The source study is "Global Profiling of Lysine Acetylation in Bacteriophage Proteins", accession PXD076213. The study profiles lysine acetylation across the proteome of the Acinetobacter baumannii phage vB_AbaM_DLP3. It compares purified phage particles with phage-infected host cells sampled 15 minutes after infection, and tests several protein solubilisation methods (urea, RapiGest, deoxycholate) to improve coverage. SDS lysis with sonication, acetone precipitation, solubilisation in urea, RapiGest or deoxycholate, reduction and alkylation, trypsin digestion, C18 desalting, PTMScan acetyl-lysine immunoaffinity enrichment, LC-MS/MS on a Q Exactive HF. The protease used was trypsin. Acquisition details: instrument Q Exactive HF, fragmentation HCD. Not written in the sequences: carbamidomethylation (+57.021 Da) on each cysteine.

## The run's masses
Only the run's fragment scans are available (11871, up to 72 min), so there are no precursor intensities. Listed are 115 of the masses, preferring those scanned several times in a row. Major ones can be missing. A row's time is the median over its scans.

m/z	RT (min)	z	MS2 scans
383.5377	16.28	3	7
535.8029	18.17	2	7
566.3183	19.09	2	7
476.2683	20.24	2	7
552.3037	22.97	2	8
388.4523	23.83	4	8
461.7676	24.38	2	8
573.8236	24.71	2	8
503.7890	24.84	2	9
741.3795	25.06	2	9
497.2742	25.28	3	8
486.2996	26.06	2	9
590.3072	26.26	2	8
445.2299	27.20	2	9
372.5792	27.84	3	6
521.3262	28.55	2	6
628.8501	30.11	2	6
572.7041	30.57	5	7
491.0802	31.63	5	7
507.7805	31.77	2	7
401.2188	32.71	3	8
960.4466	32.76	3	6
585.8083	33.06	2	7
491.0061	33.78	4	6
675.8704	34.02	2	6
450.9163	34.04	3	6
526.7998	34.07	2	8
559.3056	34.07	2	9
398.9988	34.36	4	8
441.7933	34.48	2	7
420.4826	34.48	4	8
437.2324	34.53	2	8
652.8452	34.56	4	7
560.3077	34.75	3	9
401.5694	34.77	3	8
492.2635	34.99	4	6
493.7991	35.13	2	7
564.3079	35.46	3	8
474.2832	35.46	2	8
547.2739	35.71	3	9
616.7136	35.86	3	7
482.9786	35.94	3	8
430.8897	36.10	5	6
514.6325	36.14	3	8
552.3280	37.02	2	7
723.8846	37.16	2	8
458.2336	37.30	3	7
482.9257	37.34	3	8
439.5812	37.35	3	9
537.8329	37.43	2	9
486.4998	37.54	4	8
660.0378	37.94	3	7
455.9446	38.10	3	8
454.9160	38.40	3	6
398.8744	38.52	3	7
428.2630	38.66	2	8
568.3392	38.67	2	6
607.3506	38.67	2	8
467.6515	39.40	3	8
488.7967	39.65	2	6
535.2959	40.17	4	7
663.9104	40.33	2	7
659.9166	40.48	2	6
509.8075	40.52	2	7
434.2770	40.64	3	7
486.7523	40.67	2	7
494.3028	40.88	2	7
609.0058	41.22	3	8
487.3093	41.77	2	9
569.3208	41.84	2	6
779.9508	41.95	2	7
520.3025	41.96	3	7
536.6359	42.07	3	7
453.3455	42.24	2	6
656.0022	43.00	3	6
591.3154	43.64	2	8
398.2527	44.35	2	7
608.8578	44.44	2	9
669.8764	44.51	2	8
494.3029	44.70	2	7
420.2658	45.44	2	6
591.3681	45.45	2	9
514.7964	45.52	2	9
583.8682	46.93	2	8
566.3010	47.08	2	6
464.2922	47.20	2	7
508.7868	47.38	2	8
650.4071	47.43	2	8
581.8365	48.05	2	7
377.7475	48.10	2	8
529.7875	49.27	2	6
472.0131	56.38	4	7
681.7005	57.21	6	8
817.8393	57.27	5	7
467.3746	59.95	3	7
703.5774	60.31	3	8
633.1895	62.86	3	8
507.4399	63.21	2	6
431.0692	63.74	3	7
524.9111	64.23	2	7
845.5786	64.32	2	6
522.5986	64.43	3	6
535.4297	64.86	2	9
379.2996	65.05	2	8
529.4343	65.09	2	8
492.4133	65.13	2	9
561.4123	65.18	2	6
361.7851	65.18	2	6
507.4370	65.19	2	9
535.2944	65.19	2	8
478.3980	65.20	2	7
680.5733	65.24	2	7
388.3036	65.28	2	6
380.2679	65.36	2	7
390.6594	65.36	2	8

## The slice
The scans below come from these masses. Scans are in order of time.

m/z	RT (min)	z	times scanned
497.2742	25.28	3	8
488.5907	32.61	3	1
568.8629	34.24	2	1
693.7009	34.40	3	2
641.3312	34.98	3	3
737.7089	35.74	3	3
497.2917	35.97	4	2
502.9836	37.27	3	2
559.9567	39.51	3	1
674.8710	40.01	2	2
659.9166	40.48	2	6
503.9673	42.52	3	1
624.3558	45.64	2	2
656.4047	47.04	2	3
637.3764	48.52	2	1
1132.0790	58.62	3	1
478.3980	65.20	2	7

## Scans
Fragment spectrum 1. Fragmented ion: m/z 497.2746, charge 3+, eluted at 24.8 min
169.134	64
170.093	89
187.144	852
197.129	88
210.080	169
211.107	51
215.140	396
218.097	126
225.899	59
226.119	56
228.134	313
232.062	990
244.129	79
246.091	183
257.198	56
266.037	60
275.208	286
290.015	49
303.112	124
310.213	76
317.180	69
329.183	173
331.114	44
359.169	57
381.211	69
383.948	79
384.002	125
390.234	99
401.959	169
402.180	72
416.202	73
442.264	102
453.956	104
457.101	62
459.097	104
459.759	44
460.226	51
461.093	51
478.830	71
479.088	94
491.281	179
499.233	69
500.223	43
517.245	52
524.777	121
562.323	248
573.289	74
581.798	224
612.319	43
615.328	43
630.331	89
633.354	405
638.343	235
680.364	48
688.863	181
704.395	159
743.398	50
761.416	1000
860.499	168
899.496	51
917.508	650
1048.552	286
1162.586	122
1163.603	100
Explained peaks: 275.208 y2 +KK | 390.234 y3 +D | 491.281 y4 +T | 562.323 y5 +A | 633.354 y6 +A | 317.180 y6^2+ | 704.395 y7 +A | 761.416 y8 +G | 381.211 y8^2+ | 860.499 y9 +V | 917.508 y10 +G | 1048.552 y11 +M | 524.777 y11^2+ | 1162.586 y12 +N | 581.798 y12^2+ | 638.343 y13^2+ +L | 688.863 y14^2+ +T | 215.140 b2 +IT | 442.264 b4 +LN | 630.331 b6 +MG | 257.198 y2-H2O | 743.398 y8-H2O | 899.496 y10-H2O | 573.289 y12-NH3^2+ | 680.364 y14-NH3^2+ | 197.129 b2-H2O | 310.213 b3-H2O | 612.319 b6-H2O | 187.144 a2 | 218.097 int NM-CO | 228.134 int LN | 244.129 int DK | 246.091 int NM | 303.112 int NMG | 329.183 int TLN | 402.180 int NMGV | 460.226 int TLNM
Putative IDs: {"ITLNMGVGAAATDKK": "secure, 99%"}

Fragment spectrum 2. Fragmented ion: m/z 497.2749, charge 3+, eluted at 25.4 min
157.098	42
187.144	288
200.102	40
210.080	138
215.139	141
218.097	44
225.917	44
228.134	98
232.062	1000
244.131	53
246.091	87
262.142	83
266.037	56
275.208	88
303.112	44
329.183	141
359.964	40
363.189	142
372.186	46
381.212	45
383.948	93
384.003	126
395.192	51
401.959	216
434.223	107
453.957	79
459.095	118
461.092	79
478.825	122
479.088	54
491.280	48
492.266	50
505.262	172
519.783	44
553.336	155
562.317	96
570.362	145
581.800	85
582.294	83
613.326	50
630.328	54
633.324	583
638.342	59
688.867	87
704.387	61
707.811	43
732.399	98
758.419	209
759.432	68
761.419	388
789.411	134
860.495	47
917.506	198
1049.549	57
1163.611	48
Same precursor as scan 1. The peaks in common include scan 1's y7, y8, y8^2+, y9, y10, y12^2+, y13^2+ and y14^2+.
Explained peaks: 275.208 y2 +KK | 491.280 y4 +TD | 562.317 y5 +A | 704.387 y7 +AA | 761.419 y8 +G | 381.212 y8^2+ | 860.495 y9 +V | 917.506 y10 +G | 581.800 y12^2+ +NM | 638.342 y13^2+ +L | 688.867 y14^2+ +T | 215.139 b2 +IT | 630.328 b6 | 187.144 a2 | 200.102 int GAA | 228.134 int VGA | 244.131 int AAT | 303.112 int NMG | 329.183 int TLN
Putative IDs: {"ITLNMGVGAAATDKK": "secure, 99%"}

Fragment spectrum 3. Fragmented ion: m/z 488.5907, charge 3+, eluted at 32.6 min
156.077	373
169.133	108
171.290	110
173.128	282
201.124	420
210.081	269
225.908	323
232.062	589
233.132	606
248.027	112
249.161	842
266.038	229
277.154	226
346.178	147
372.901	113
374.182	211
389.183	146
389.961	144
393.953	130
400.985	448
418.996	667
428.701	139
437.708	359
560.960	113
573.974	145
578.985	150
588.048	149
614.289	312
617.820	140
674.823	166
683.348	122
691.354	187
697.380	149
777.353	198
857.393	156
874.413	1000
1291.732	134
Explained peaks: 614.289 y5 | 777.353 y6 +Y | 389.183 y6^2+ | 874.413 y7 +P | 437.708 y7^2+ | 277.154 b2 +YL | 857.393 y7-NH3 | 428.701 y7-H2O^2+ | 346.178 b3-H2O | 249.161 a2
Putative IDs: {"YLSLIPYTDNHK": "probable, 90%"}

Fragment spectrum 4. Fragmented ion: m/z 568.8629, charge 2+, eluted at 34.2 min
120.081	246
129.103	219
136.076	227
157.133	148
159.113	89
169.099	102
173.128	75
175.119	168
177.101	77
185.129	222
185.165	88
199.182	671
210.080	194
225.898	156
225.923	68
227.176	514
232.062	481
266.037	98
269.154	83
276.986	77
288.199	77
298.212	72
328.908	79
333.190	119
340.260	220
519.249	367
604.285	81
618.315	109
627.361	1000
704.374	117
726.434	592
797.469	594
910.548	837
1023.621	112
Explained peaks: 175.119 y1 +R | 288.199 y2 +I | 627.361 y6 | 726.434 y7 +V | 797.469 y8 +A | 910.548 y9 +L | 1023.621 y10 +I | 227.176 b2 +LI | 340.260 b3 +L | 199.182 a2 | 157.133 int LA-CO | 185.129 int LA | 298.212 int ILA
Putative IDs: {"LILAVGANPIR": "secure, 99%"}

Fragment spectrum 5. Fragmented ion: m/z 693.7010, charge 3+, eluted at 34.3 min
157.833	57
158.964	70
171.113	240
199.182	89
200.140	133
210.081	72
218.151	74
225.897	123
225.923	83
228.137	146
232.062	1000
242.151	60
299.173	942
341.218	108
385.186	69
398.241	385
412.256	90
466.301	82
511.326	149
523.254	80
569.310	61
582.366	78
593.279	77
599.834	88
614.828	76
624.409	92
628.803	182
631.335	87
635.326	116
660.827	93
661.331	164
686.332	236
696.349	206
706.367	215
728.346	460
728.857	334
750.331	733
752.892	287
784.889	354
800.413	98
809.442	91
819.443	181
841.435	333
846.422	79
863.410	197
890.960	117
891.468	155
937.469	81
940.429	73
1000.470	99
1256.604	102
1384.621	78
Explained peaks: 218.151 y2 +AK | 750.331 y7 | 863.410 y8 +L | 1000.470 y9 +H | 1256.604 y13 | 628.803 y13^2+ | 728.346 y16^2+ +AGA | 784.889 y17^2+ +I | 841.435 y18^2+ +I | 890.960 y19^2+ +V | 171.113 b2 +GI | 299.173 b3 +Q | 398.241 b4 +V | 511.326 b5 +I | 624.409 b6 +I | 200.140 y2-H2O | 686.332 y7-CH4SO | 696.349 y16-CH4SO^2+ | 752.892 y17-CH4SO^2+ | 599.834 b14-H2O^2+ | 228.137 int QV | 242.151 int IQ | 341.218 int IQV | 891.468 y19^2+ M+1
Putative IDs: {"GIQVIIAGAGGAAHLPGM(+15.99)CAAK": "probable, 95%"}

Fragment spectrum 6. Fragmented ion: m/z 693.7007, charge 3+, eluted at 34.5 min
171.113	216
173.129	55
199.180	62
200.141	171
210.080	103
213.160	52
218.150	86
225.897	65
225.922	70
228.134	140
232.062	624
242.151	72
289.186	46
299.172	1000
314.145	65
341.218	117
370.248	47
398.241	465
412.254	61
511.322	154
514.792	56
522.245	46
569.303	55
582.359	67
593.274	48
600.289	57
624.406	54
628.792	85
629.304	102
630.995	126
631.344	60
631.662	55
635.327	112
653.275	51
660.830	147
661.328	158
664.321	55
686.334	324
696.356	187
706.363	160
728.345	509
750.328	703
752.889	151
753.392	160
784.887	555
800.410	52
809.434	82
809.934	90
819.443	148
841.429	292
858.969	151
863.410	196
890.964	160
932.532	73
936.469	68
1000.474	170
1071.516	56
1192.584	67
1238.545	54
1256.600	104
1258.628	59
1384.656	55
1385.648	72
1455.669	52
Same precursor as scan 5 and at about the same time. Shared peaks include scan 5's y8, y9, y13, y13^2+, y16^2+, y17^2+, y18^2+ and y19^2+.
Explained peaks: 218.150 y2 +AK | 289.186 y3 +A | 653.275 y6 +GM(+15.99)C | 750.328 y7 +P | 863.410 y8 +L | 1000.474 y9 +H | 1071.516 y10 +A | 600.289 y12^2+ +GA | 1256.600 y13 +G | 628.792 y13^2+ | 664.321 y14^2+ +A | 1384.656 y15 +G | 1455.669 y16 +A | 728.345 y16^2+ | 784.887 y17^2+ +I | 841.429 y18^2+ +I | 890.964 y19^2+ +V | 171.113 b2 +GI | 299.172 b3 +Q | 398.241 b4 +V | 511.322 b5 +I | 624.406 b6 +I | 200.141 y2-H2O | 936.469 y9-CH4SO | 1192.584 y13-CH4SO | 752.889 y17-CH4SO^2+ | 809.434 y18-CH4SO^2+ | 858.969 y19-CH4SO^2+ | 213.160 int VI | 228.134 int QV | 242.151 int IQ | 341.218 int IQV | 753.392 y17-CH4SO^2+ M+1 | 809.934 y18-CH4SO^2+ M+1 | 1385.648 y15 M+1
Putative IDs: {"GIQVIIAGAGGAAHLPGM(+15.99)CAAK": "secure, 99%"}

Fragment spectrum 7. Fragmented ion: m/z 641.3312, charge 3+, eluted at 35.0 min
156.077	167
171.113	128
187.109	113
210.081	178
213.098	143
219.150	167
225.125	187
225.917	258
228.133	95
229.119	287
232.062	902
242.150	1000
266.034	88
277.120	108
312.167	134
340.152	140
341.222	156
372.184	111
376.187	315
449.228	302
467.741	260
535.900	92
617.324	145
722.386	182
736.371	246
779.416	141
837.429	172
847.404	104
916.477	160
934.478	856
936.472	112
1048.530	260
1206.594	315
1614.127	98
Explained peaks: 156.077 y1 +H | 213.098 y2 +G | 312.167 y3 +V | 449.228 y4 +H | 736.371 y7 +SSL | 837.429 y8 +T | 934.478 y9 +P | 467.741 y9^2+ | 1048.530 y10 +N | 1206.594 y12 +SA | 242.150 b2 +IQ | 341.222 b3 +V | 617.324 b5 +EF | 916.477 y9-H2O | 225.125 b2-NH3 | 187.109 int VS | 228.133 int QV | 229.119 int VE | 277.120 int EF | 376.187 int VEF
Putative IDs: {"IQVEFVSANPTSSLHVGH": "secure, 99%"}

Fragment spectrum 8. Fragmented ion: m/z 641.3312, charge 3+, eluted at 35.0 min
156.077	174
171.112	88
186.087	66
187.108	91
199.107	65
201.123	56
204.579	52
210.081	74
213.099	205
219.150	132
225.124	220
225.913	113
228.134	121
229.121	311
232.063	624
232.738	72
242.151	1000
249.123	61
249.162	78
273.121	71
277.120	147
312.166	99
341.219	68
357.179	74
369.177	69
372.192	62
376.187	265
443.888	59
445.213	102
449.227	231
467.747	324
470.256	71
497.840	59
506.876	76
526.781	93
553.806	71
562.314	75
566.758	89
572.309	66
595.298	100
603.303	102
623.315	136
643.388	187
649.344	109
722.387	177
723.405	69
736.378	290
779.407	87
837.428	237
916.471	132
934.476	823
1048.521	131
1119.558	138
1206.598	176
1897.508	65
Same precursor as scan 7 and at about the same time. Recurring here: that scan's y3, y4, y7, y8, y9, y9^2+, y10 and y12.
Explained peaks: 156.077 y1 +H | 213.099 y2 +G | 312.166 y3 +V | 449.227 y4 +H | 562.314 y5 +L | 649.344 y6 +S | 736.378 y7 +S | 837.428 y8 +T | 934.476 y9 +P | 467.747 y9^2+ | 1048.521 y10 +N | 1119.558 y11 +A | 1206.598 y12 +S | 242.151 b2 +IQ | 341.219 b3 +V | 470.256 b4 +E | 916.471 y9-H2O | 225.124 b2-NH3 | 171.112 int PT-CO | 186.087 int AN | 187.108 int VS | 199.107 int PT | 201.123 int SL | 228.134 int QV | 229.121 int VE | 249.123 int EF-CO | 273.121 int SAN | 277.120 int EF | 357.179 int QVE | 376.187 int VEF | 623.315 int PTSSLH
Putative IDs: {"IQVEFVSANPTSSLHVGH": "secure, 99%"}

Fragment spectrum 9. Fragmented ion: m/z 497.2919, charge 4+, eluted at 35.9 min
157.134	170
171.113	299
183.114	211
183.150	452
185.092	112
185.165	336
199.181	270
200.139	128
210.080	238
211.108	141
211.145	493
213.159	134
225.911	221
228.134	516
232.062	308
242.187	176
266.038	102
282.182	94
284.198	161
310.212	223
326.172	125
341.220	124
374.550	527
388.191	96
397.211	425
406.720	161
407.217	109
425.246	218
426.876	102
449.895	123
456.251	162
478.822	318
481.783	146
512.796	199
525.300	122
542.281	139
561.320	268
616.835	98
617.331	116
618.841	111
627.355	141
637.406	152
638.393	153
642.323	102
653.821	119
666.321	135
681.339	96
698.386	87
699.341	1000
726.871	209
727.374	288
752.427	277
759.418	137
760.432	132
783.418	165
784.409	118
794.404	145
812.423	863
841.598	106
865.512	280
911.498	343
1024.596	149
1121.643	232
Explained peaks: 642.323 y5 | 699.341 y6 +G | 812.423 y7 +I | 406.720 y7^2+ | 911.498 y8 +V | 456.251 y8^2+ | 1024.596 y9 +L | 512.796 y9^2+ | 1121.643 y10 +P | 561.320 y10^2+ | 374.550 y10^3+ | 618.841 y11^2+ +D | 759.418 y14^2+ +PAL | 228.134 b2 +LN | 341.220 b3 +L | 637.406 b6 +KPA | 865.512 b8 +LD | 481.783 b9^2+ +P | 681.339 y6-H2O | 794.404 y7-H2O | 211.108 b2-NH3 | 200.139 a2 | 171.113 int IG | 183.150 int PL-CO | 185.165 int LV-CO | 211.145 int PL | 213.159 int LV | 242.187 int LK | 282.182 int PAL | 310.212 int PLV | 326.172 int LDP | 397.211 int PALD
Putative IDs: {"LNLKPALDPLVIGTHQEK": "secure, 99%"}

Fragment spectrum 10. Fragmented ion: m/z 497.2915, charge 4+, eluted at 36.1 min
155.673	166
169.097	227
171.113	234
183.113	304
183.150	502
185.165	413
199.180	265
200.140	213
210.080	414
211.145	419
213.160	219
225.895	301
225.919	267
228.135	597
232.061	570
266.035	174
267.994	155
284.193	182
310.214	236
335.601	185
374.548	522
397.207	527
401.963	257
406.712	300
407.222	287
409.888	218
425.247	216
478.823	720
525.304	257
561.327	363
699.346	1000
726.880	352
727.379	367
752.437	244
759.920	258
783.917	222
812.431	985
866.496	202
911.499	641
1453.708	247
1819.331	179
The same precursor as scan 9 and at about the same time. Recurring here: that scan's b2, y6, y7, y8, y10^2+ and y10^3+.
Explained peaks: 699.346 y6 | 812.431 y7 +I | 911.499 y8 +V | 561.327 y10^2+ +PL | 374.548 y10^3+ | 228.135 b2 +LN | 200.140 a2 | 310.214 int PLV
Putative IDs: {"LNLKPALDPLVIGTHQEK": "probable, 90%"}

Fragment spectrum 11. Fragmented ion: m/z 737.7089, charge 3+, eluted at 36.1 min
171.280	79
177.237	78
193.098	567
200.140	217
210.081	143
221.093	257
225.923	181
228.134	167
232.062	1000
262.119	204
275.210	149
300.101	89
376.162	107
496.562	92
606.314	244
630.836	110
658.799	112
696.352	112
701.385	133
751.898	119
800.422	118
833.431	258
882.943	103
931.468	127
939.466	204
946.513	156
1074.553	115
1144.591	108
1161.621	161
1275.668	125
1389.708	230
Explained peaks: 275.210 y2 +KK | 606.314 y5 +SED | 833.431 y7 +NI | 946.513 y8 +L | 1161.621 y10 +SQ | 1275.668 y11 +N | 1389.708 y12 +N | 751.898 y13^2+ +I | 939.466 y16^2+ +NFN | 221.093 b2 +GY | 701.385 y6-H2O | 1144.591 y10-NH3 | 800.422 y14-NH3^2+ | 193.098 a2 | 200.140 int IN-CO | 228.134 int IN | 262.119 int NF | 376.162 int NFN
Putative IDs: {"GYINFNINNSQLNISEDKK": "secure, 99%"}

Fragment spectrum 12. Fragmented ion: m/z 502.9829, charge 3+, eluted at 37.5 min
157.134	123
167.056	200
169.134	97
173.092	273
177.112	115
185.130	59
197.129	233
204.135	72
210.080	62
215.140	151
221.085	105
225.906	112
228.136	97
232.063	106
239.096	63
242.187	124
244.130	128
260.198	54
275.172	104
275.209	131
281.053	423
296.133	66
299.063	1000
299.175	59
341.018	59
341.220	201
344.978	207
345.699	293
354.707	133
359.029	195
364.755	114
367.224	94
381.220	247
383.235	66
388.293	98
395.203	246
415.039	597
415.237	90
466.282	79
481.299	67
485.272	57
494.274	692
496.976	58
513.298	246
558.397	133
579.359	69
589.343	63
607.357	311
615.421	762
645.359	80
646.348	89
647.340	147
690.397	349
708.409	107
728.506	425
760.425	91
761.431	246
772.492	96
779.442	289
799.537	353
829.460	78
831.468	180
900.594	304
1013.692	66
Explained peaks: 275.209 y2 +KK | 388.293 y3 +L | 558.397 y5 +GI | 615.421 y6 +G | 728.506 y7 +L | 364.755 y7^2+ | 799.537 y8 +A | 900.594 y9 +T | 1013.692 y10 +L | 296.133 b3 +HGT | 395.203 b4 +V | 494.274 b5 +V | 607.357 b6 +L | 708.409 b7 +T | 354.707 b7^2+ | 779.442 b8 +A | 589.343 b6-H2O | 690.397 b7-H2O | 345.699 b7-H2O^2+ | 761.431 b8-H2O | 381.220 b8-H2O^2+ | 466.282 a5 | 579.359 a6 | 496.976 precursor-H2O^3+ | 157.134 int AL-CO | 173.092 int TA | 185.130 int AL | 197.129 int LT-H2O | 215.140 int LT | 228.136 int LGG | 242.187 int LK | 341.220 int LGGI
Putative IDs: {"HGTVVLTALGGILKK": "probable, 90%"}

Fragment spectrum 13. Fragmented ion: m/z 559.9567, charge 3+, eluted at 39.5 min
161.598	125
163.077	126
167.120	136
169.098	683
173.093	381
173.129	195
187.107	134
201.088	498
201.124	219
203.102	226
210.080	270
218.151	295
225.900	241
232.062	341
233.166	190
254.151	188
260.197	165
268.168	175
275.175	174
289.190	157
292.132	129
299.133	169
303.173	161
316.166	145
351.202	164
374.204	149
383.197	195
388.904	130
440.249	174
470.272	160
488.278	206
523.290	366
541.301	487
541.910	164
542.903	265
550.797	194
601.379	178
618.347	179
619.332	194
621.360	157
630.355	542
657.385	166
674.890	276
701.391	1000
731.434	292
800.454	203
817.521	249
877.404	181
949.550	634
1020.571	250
Explained peaks: 218.151 y2 +AK | 289.190 y3 +A | 488.278 y5 +QA | 630.355 y7 +AA | 701.391 y8 +A | 351.202 y8^2+ | 800.454 y9 +V | 201.088 b2 +AE | 877.404 b8 | 201.124 y2-NH3 | 383.197 b4-H2O | 173.093 a2
Putative IDs: {"AELSFAEEVAAAQAAAK as its M+1 isotope": "probable, 90%"}

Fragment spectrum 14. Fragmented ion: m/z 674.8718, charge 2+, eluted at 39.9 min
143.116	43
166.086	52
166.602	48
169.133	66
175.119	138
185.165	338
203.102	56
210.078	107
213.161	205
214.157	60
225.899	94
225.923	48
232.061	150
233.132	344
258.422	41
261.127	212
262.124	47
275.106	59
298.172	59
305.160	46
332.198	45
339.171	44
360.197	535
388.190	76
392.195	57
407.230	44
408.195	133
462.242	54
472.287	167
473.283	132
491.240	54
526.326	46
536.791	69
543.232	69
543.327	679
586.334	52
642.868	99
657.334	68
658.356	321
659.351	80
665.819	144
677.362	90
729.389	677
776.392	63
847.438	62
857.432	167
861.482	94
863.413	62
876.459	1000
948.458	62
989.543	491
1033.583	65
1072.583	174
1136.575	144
Explained peaks: 175.119 y1 +R | 472.287 y4 +PSI | 543.327 y5 +A | 658.356 y6 +D | 729.389 y7 +A | 876.459 y8 +F | 989.543 y9 +L | 1136.575 y10 +M(+15.99) | 213.161 b2 +LV | 360.197 b3 +M(+15.99) | 473.283 b4 +L | 1072.583 y10-CH4SO | 185.165 a2 | 332.198 a3 | 642.868 precursor-CH4SO^2+ | 233.132 int M(+15.99)L-CO | 261.127 int M(+15.99)L | 408.195 int M(+15.99)LF
Putative IDs: {"LVM(+15.99)LFADAPSIR": "secure, 99%"}

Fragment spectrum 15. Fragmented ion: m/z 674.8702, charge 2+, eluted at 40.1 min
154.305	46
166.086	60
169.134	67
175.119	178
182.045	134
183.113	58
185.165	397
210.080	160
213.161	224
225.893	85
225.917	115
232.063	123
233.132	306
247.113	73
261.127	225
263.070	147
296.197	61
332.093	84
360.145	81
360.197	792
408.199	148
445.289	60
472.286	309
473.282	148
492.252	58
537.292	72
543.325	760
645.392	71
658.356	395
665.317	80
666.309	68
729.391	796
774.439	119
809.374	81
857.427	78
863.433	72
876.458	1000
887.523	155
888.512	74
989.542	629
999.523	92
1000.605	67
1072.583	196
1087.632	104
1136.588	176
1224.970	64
The same precursor as scan 14 and at about the same time. The peaks in common include that scan's y1, y4, y5, y6, y7, y8, y9 and y10.
Explained peaks: 175.119 y1 +R | 472.286 y4 +PSI | 543.325 y5 +A | 658.356 y6 +D | 729.391 y7 +A | 876.458 y8 +F | 989.542 y9 +L | 1136.588 y10 +M(+15.99) | 213.161 b2 +LV | 360.197 b3 +M(+15.99) | 473.282 b4 +L | 1072.583 y10-CH4SO | 296.197 b3-CH4SO | 185.165 a2 | 233.132 int M(+15.99)L-CO | 247.113 int VM(+15.99) | 261.127 int M(+15.99)L | 408.199 int M(+15.99)LF
Putative IDs: {"LVM(+15.99)LFADAPSIR": "secure, 99%"}

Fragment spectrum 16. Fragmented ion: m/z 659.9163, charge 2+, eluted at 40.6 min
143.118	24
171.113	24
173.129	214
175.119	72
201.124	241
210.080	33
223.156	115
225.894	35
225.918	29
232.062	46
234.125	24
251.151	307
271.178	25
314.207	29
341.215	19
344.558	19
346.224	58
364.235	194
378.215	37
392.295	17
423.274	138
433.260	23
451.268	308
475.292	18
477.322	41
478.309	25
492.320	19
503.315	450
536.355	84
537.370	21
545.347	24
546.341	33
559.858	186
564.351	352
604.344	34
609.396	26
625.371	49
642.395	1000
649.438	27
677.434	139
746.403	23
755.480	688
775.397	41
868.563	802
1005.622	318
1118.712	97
Explained peaks: 175.119 y1 +R | 545.347 y5 | 642.395 y6 +P | 755.480 y7 +I | 868.563 y8 +L | 1005.622 y9 +H | 503.315 y9^2+ | 1118.712 y10 +L | 559.858 y10^2+ | 609.396 y11^2+ +V | 201.124 b2 +TV | 314.207 b3 +L | 451.268 b4 +H | 564.351 b5 +L | 677.434 b6 +I | 271.178 y2-NH3 | 625.371 y6-NH3 | 433.260 b4-H2O | 546.341 b5-H2O | 173.129 a2 | 423.274 a4 | 536.355 a5 | 649.438 a6 | 143.118 int GI-CO | 171.113 int GI | 223.156 int LH-CO | 251.151 int LH | 364.235 int LHL | 477.322 int LHLI
Putative IDs: {"TVLHLIPSGILR": "secure, 99%"}

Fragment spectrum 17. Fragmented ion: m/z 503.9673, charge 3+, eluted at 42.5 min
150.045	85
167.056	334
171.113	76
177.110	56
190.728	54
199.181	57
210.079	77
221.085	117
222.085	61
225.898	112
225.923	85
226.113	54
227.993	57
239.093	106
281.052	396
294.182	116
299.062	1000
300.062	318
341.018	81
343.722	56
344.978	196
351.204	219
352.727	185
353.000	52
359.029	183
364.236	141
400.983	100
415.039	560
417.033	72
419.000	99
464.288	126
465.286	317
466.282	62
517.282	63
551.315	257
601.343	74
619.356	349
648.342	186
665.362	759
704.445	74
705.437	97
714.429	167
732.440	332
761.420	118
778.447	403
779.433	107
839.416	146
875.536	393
Explained peaks: 294.182 y2 +FK | 351.204 y3 +G | 464.288 y4 +L | 551.315 y5 +S | 665.362 y6 +N | 778.447 y7 +L | 364.236 b3 +LIH | 465.286 b4 +T | 619.356 b6 +PG | 732.440 b7 +I | 648.342 y6-NH3 | 761.420 y7-NH3 | 601.343 b6-H2O | 714.429 b7-H2O | 199.181 a2 | 704.445 a7
Putative IDs: {"LIHTPGILNSLGFK": "secure, 99%"}

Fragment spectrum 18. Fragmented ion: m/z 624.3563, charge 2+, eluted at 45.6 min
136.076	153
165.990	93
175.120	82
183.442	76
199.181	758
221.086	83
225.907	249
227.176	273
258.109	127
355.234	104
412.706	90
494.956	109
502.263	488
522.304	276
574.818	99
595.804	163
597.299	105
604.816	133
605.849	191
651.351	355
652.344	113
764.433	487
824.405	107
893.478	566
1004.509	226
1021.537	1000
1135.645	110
Explained peaks: 175.120 y1 +R | 522.304 y4 +SIF | 651.351 y5 +E | 764.433 y6 +L | 893.478 y7 +E | 1021.537 y8 +Q | 227.176 b2 +II | 355.234 b3 +Q | 1004.509 y8-NH3 | 502.263 y8-H2O^2+ | 199.181 a2 | 258.109 int QE
Putative IDs: {"IIQELESIFR": "uncertain, 50%", "IIQELESLFR": "uncertain, 50%"}
These differ only by I and L, which have the same mass.

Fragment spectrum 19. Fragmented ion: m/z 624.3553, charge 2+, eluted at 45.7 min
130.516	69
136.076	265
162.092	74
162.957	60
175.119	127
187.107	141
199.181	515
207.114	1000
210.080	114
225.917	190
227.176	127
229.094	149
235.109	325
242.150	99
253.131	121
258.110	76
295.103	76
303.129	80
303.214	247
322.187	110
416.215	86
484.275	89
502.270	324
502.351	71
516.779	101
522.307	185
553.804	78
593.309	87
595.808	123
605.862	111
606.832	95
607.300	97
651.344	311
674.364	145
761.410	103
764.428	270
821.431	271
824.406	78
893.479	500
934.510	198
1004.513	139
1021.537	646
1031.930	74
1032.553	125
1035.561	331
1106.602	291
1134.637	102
Explained peaks: 175.119 y1 +R | 322.187 y2 +F | 522.307 y4 +SI | 651.344 y5 +E | 764.428 y6 +L | 893.479 y7 +E | 1021.537 y8 +Q | 1134.637 y9 +I | 227.176 b2 +II | 484.275 b4 +QE | 1004.513 y8-NH3 | 502.270 y8-H2O^2+ | 199.181 a2
Putative IDs: {"IIQELESIFR": "uncertain, 50%", "IIQELESLFR": "uncertain, 50%"}
These differ only by I and L, which have the same mass.
Another precursor seems to contribute: SFISTNLATIFAQGDKR [z=3] - 235.109 b2 | 303.214 y2 | 674.364 y6 | 821.431 y7 | 934.510 y8 | 1035.561 y9 | 1106.602 y10

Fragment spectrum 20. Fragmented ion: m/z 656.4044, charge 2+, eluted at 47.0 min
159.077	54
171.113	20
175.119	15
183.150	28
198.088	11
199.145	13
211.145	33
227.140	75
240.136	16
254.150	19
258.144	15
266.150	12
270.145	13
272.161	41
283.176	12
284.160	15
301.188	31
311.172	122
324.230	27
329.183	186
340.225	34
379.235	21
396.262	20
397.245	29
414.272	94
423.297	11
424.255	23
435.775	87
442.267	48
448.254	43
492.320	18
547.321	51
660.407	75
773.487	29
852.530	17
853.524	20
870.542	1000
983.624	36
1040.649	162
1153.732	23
Explained peaks: 175.119 y1 +R | 448.254 y4 +SVS | 547.321 y5 +V | 660.407 y6 +L | 773.487 y7 +L | 870.542 y8 +P | 435.775 y8^2+ | 983.624 y9 +L | 492.320 y9^2+ | 1040.649 y10 +G | 1153.732 y11 +L | 159.077 b2 +SA | 272.161 b3 +L | 329.183 b4 +G | 442.267 b5 +L | 852.530 y8-H2O | 853.524 y8-NH3 | 254.150 b3-H2O | 311.172 b4-H2O | 424.255 b5-H2O | 301.188 a4 | 414.272 a5 | 171.113 int LG | 183.150 int LP-CO | 211.145 int LP | 324.230 int LPL | 423.297 int PLLV
Putative IDs: {"SALGLPLLVSVSR": "secure, 99%"}

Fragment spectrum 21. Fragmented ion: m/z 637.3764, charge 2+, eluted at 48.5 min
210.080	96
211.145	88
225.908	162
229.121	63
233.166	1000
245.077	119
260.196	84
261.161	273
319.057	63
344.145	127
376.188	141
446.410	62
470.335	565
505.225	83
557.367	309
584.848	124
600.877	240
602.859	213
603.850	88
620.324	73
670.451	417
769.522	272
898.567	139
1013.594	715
Explained peaks: 260.196 y2 +LK | 470.335 y4 +PL | 557.367 y5 +S | 670.451 y6 +L | 769.522 y7 +V | 898.567 y8 +E | 1013.594 y9 +D | 261.161 b2 +FL | 376.188 b3 +D | 505.225 b4 +E | 233.166 a2 | 211.145 int PL | 229.121 int LD | 245.077 int DE | 344.145 int DEV
Putative IDs: {"FLDEVLSPLLK": "secure, 99%"}

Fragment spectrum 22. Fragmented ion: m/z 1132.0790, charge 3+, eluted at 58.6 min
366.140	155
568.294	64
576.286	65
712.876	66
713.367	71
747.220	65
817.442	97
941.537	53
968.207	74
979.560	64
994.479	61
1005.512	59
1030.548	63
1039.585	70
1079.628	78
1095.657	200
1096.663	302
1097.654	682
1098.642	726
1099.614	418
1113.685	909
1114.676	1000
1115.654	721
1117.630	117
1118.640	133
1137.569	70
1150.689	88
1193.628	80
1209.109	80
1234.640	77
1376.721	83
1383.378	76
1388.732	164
Explained peaks: -
Putative IDs: no reliable match

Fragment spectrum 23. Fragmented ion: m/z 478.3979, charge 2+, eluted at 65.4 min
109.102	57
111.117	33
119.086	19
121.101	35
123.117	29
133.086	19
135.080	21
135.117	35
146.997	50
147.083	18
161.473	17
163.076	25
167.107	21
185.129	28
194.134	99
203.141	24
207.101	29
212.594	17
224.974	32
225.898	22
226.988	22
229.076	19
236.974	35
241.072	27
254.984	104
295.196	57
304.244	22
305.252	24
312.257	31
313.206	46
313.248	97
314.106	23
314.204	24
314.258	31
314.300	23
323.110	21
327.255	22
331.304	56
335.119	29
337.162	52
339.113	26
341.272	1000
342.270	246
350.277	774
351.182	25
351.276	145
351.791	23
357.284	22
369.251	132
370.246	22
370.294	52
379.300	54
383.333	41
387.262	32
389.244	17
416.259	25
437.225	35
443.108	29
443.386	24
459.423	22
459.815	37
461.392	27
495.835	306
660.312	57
Explained peaks: -
Putative IDs: no peptide assigned

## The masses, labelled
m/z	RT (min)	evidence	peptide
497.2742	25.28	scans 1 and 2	ITLNMGVGAAATDKK
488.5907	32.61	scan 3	YLSLIPYTDNHK
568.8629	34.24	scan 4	LILAVGANPIR
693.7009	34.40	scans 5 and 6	GIQVIIAGAGGAAHLPGM(+15.99)CAAK
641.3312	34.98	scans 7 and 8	IQVEFVSANPTSSLHVGH
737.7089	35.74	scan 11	GYINFNINNSQLNISEDKK
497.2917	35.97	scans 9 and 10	LNLKPALDPLVIGTHQEK
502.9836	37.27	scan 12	HGTVVLTALGGILKK
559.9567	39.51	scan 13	AELSFAEEVAAAQAAAK as its M+1 isotope
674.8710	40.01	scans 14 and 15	LVM(+15.99)LFADAPSIR
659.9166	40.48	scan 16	TVLHLIPSGILR
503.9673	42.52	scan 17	LIHTPGILNSLGFK
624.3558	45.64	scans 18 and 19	IIQELESIFR (I or L uncertain)
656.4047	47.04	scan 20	SALGLPLLVSVSR
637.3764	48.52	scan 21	FLDEVLSPLLK
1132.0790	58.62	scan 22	unknown
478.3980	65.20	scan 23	unknown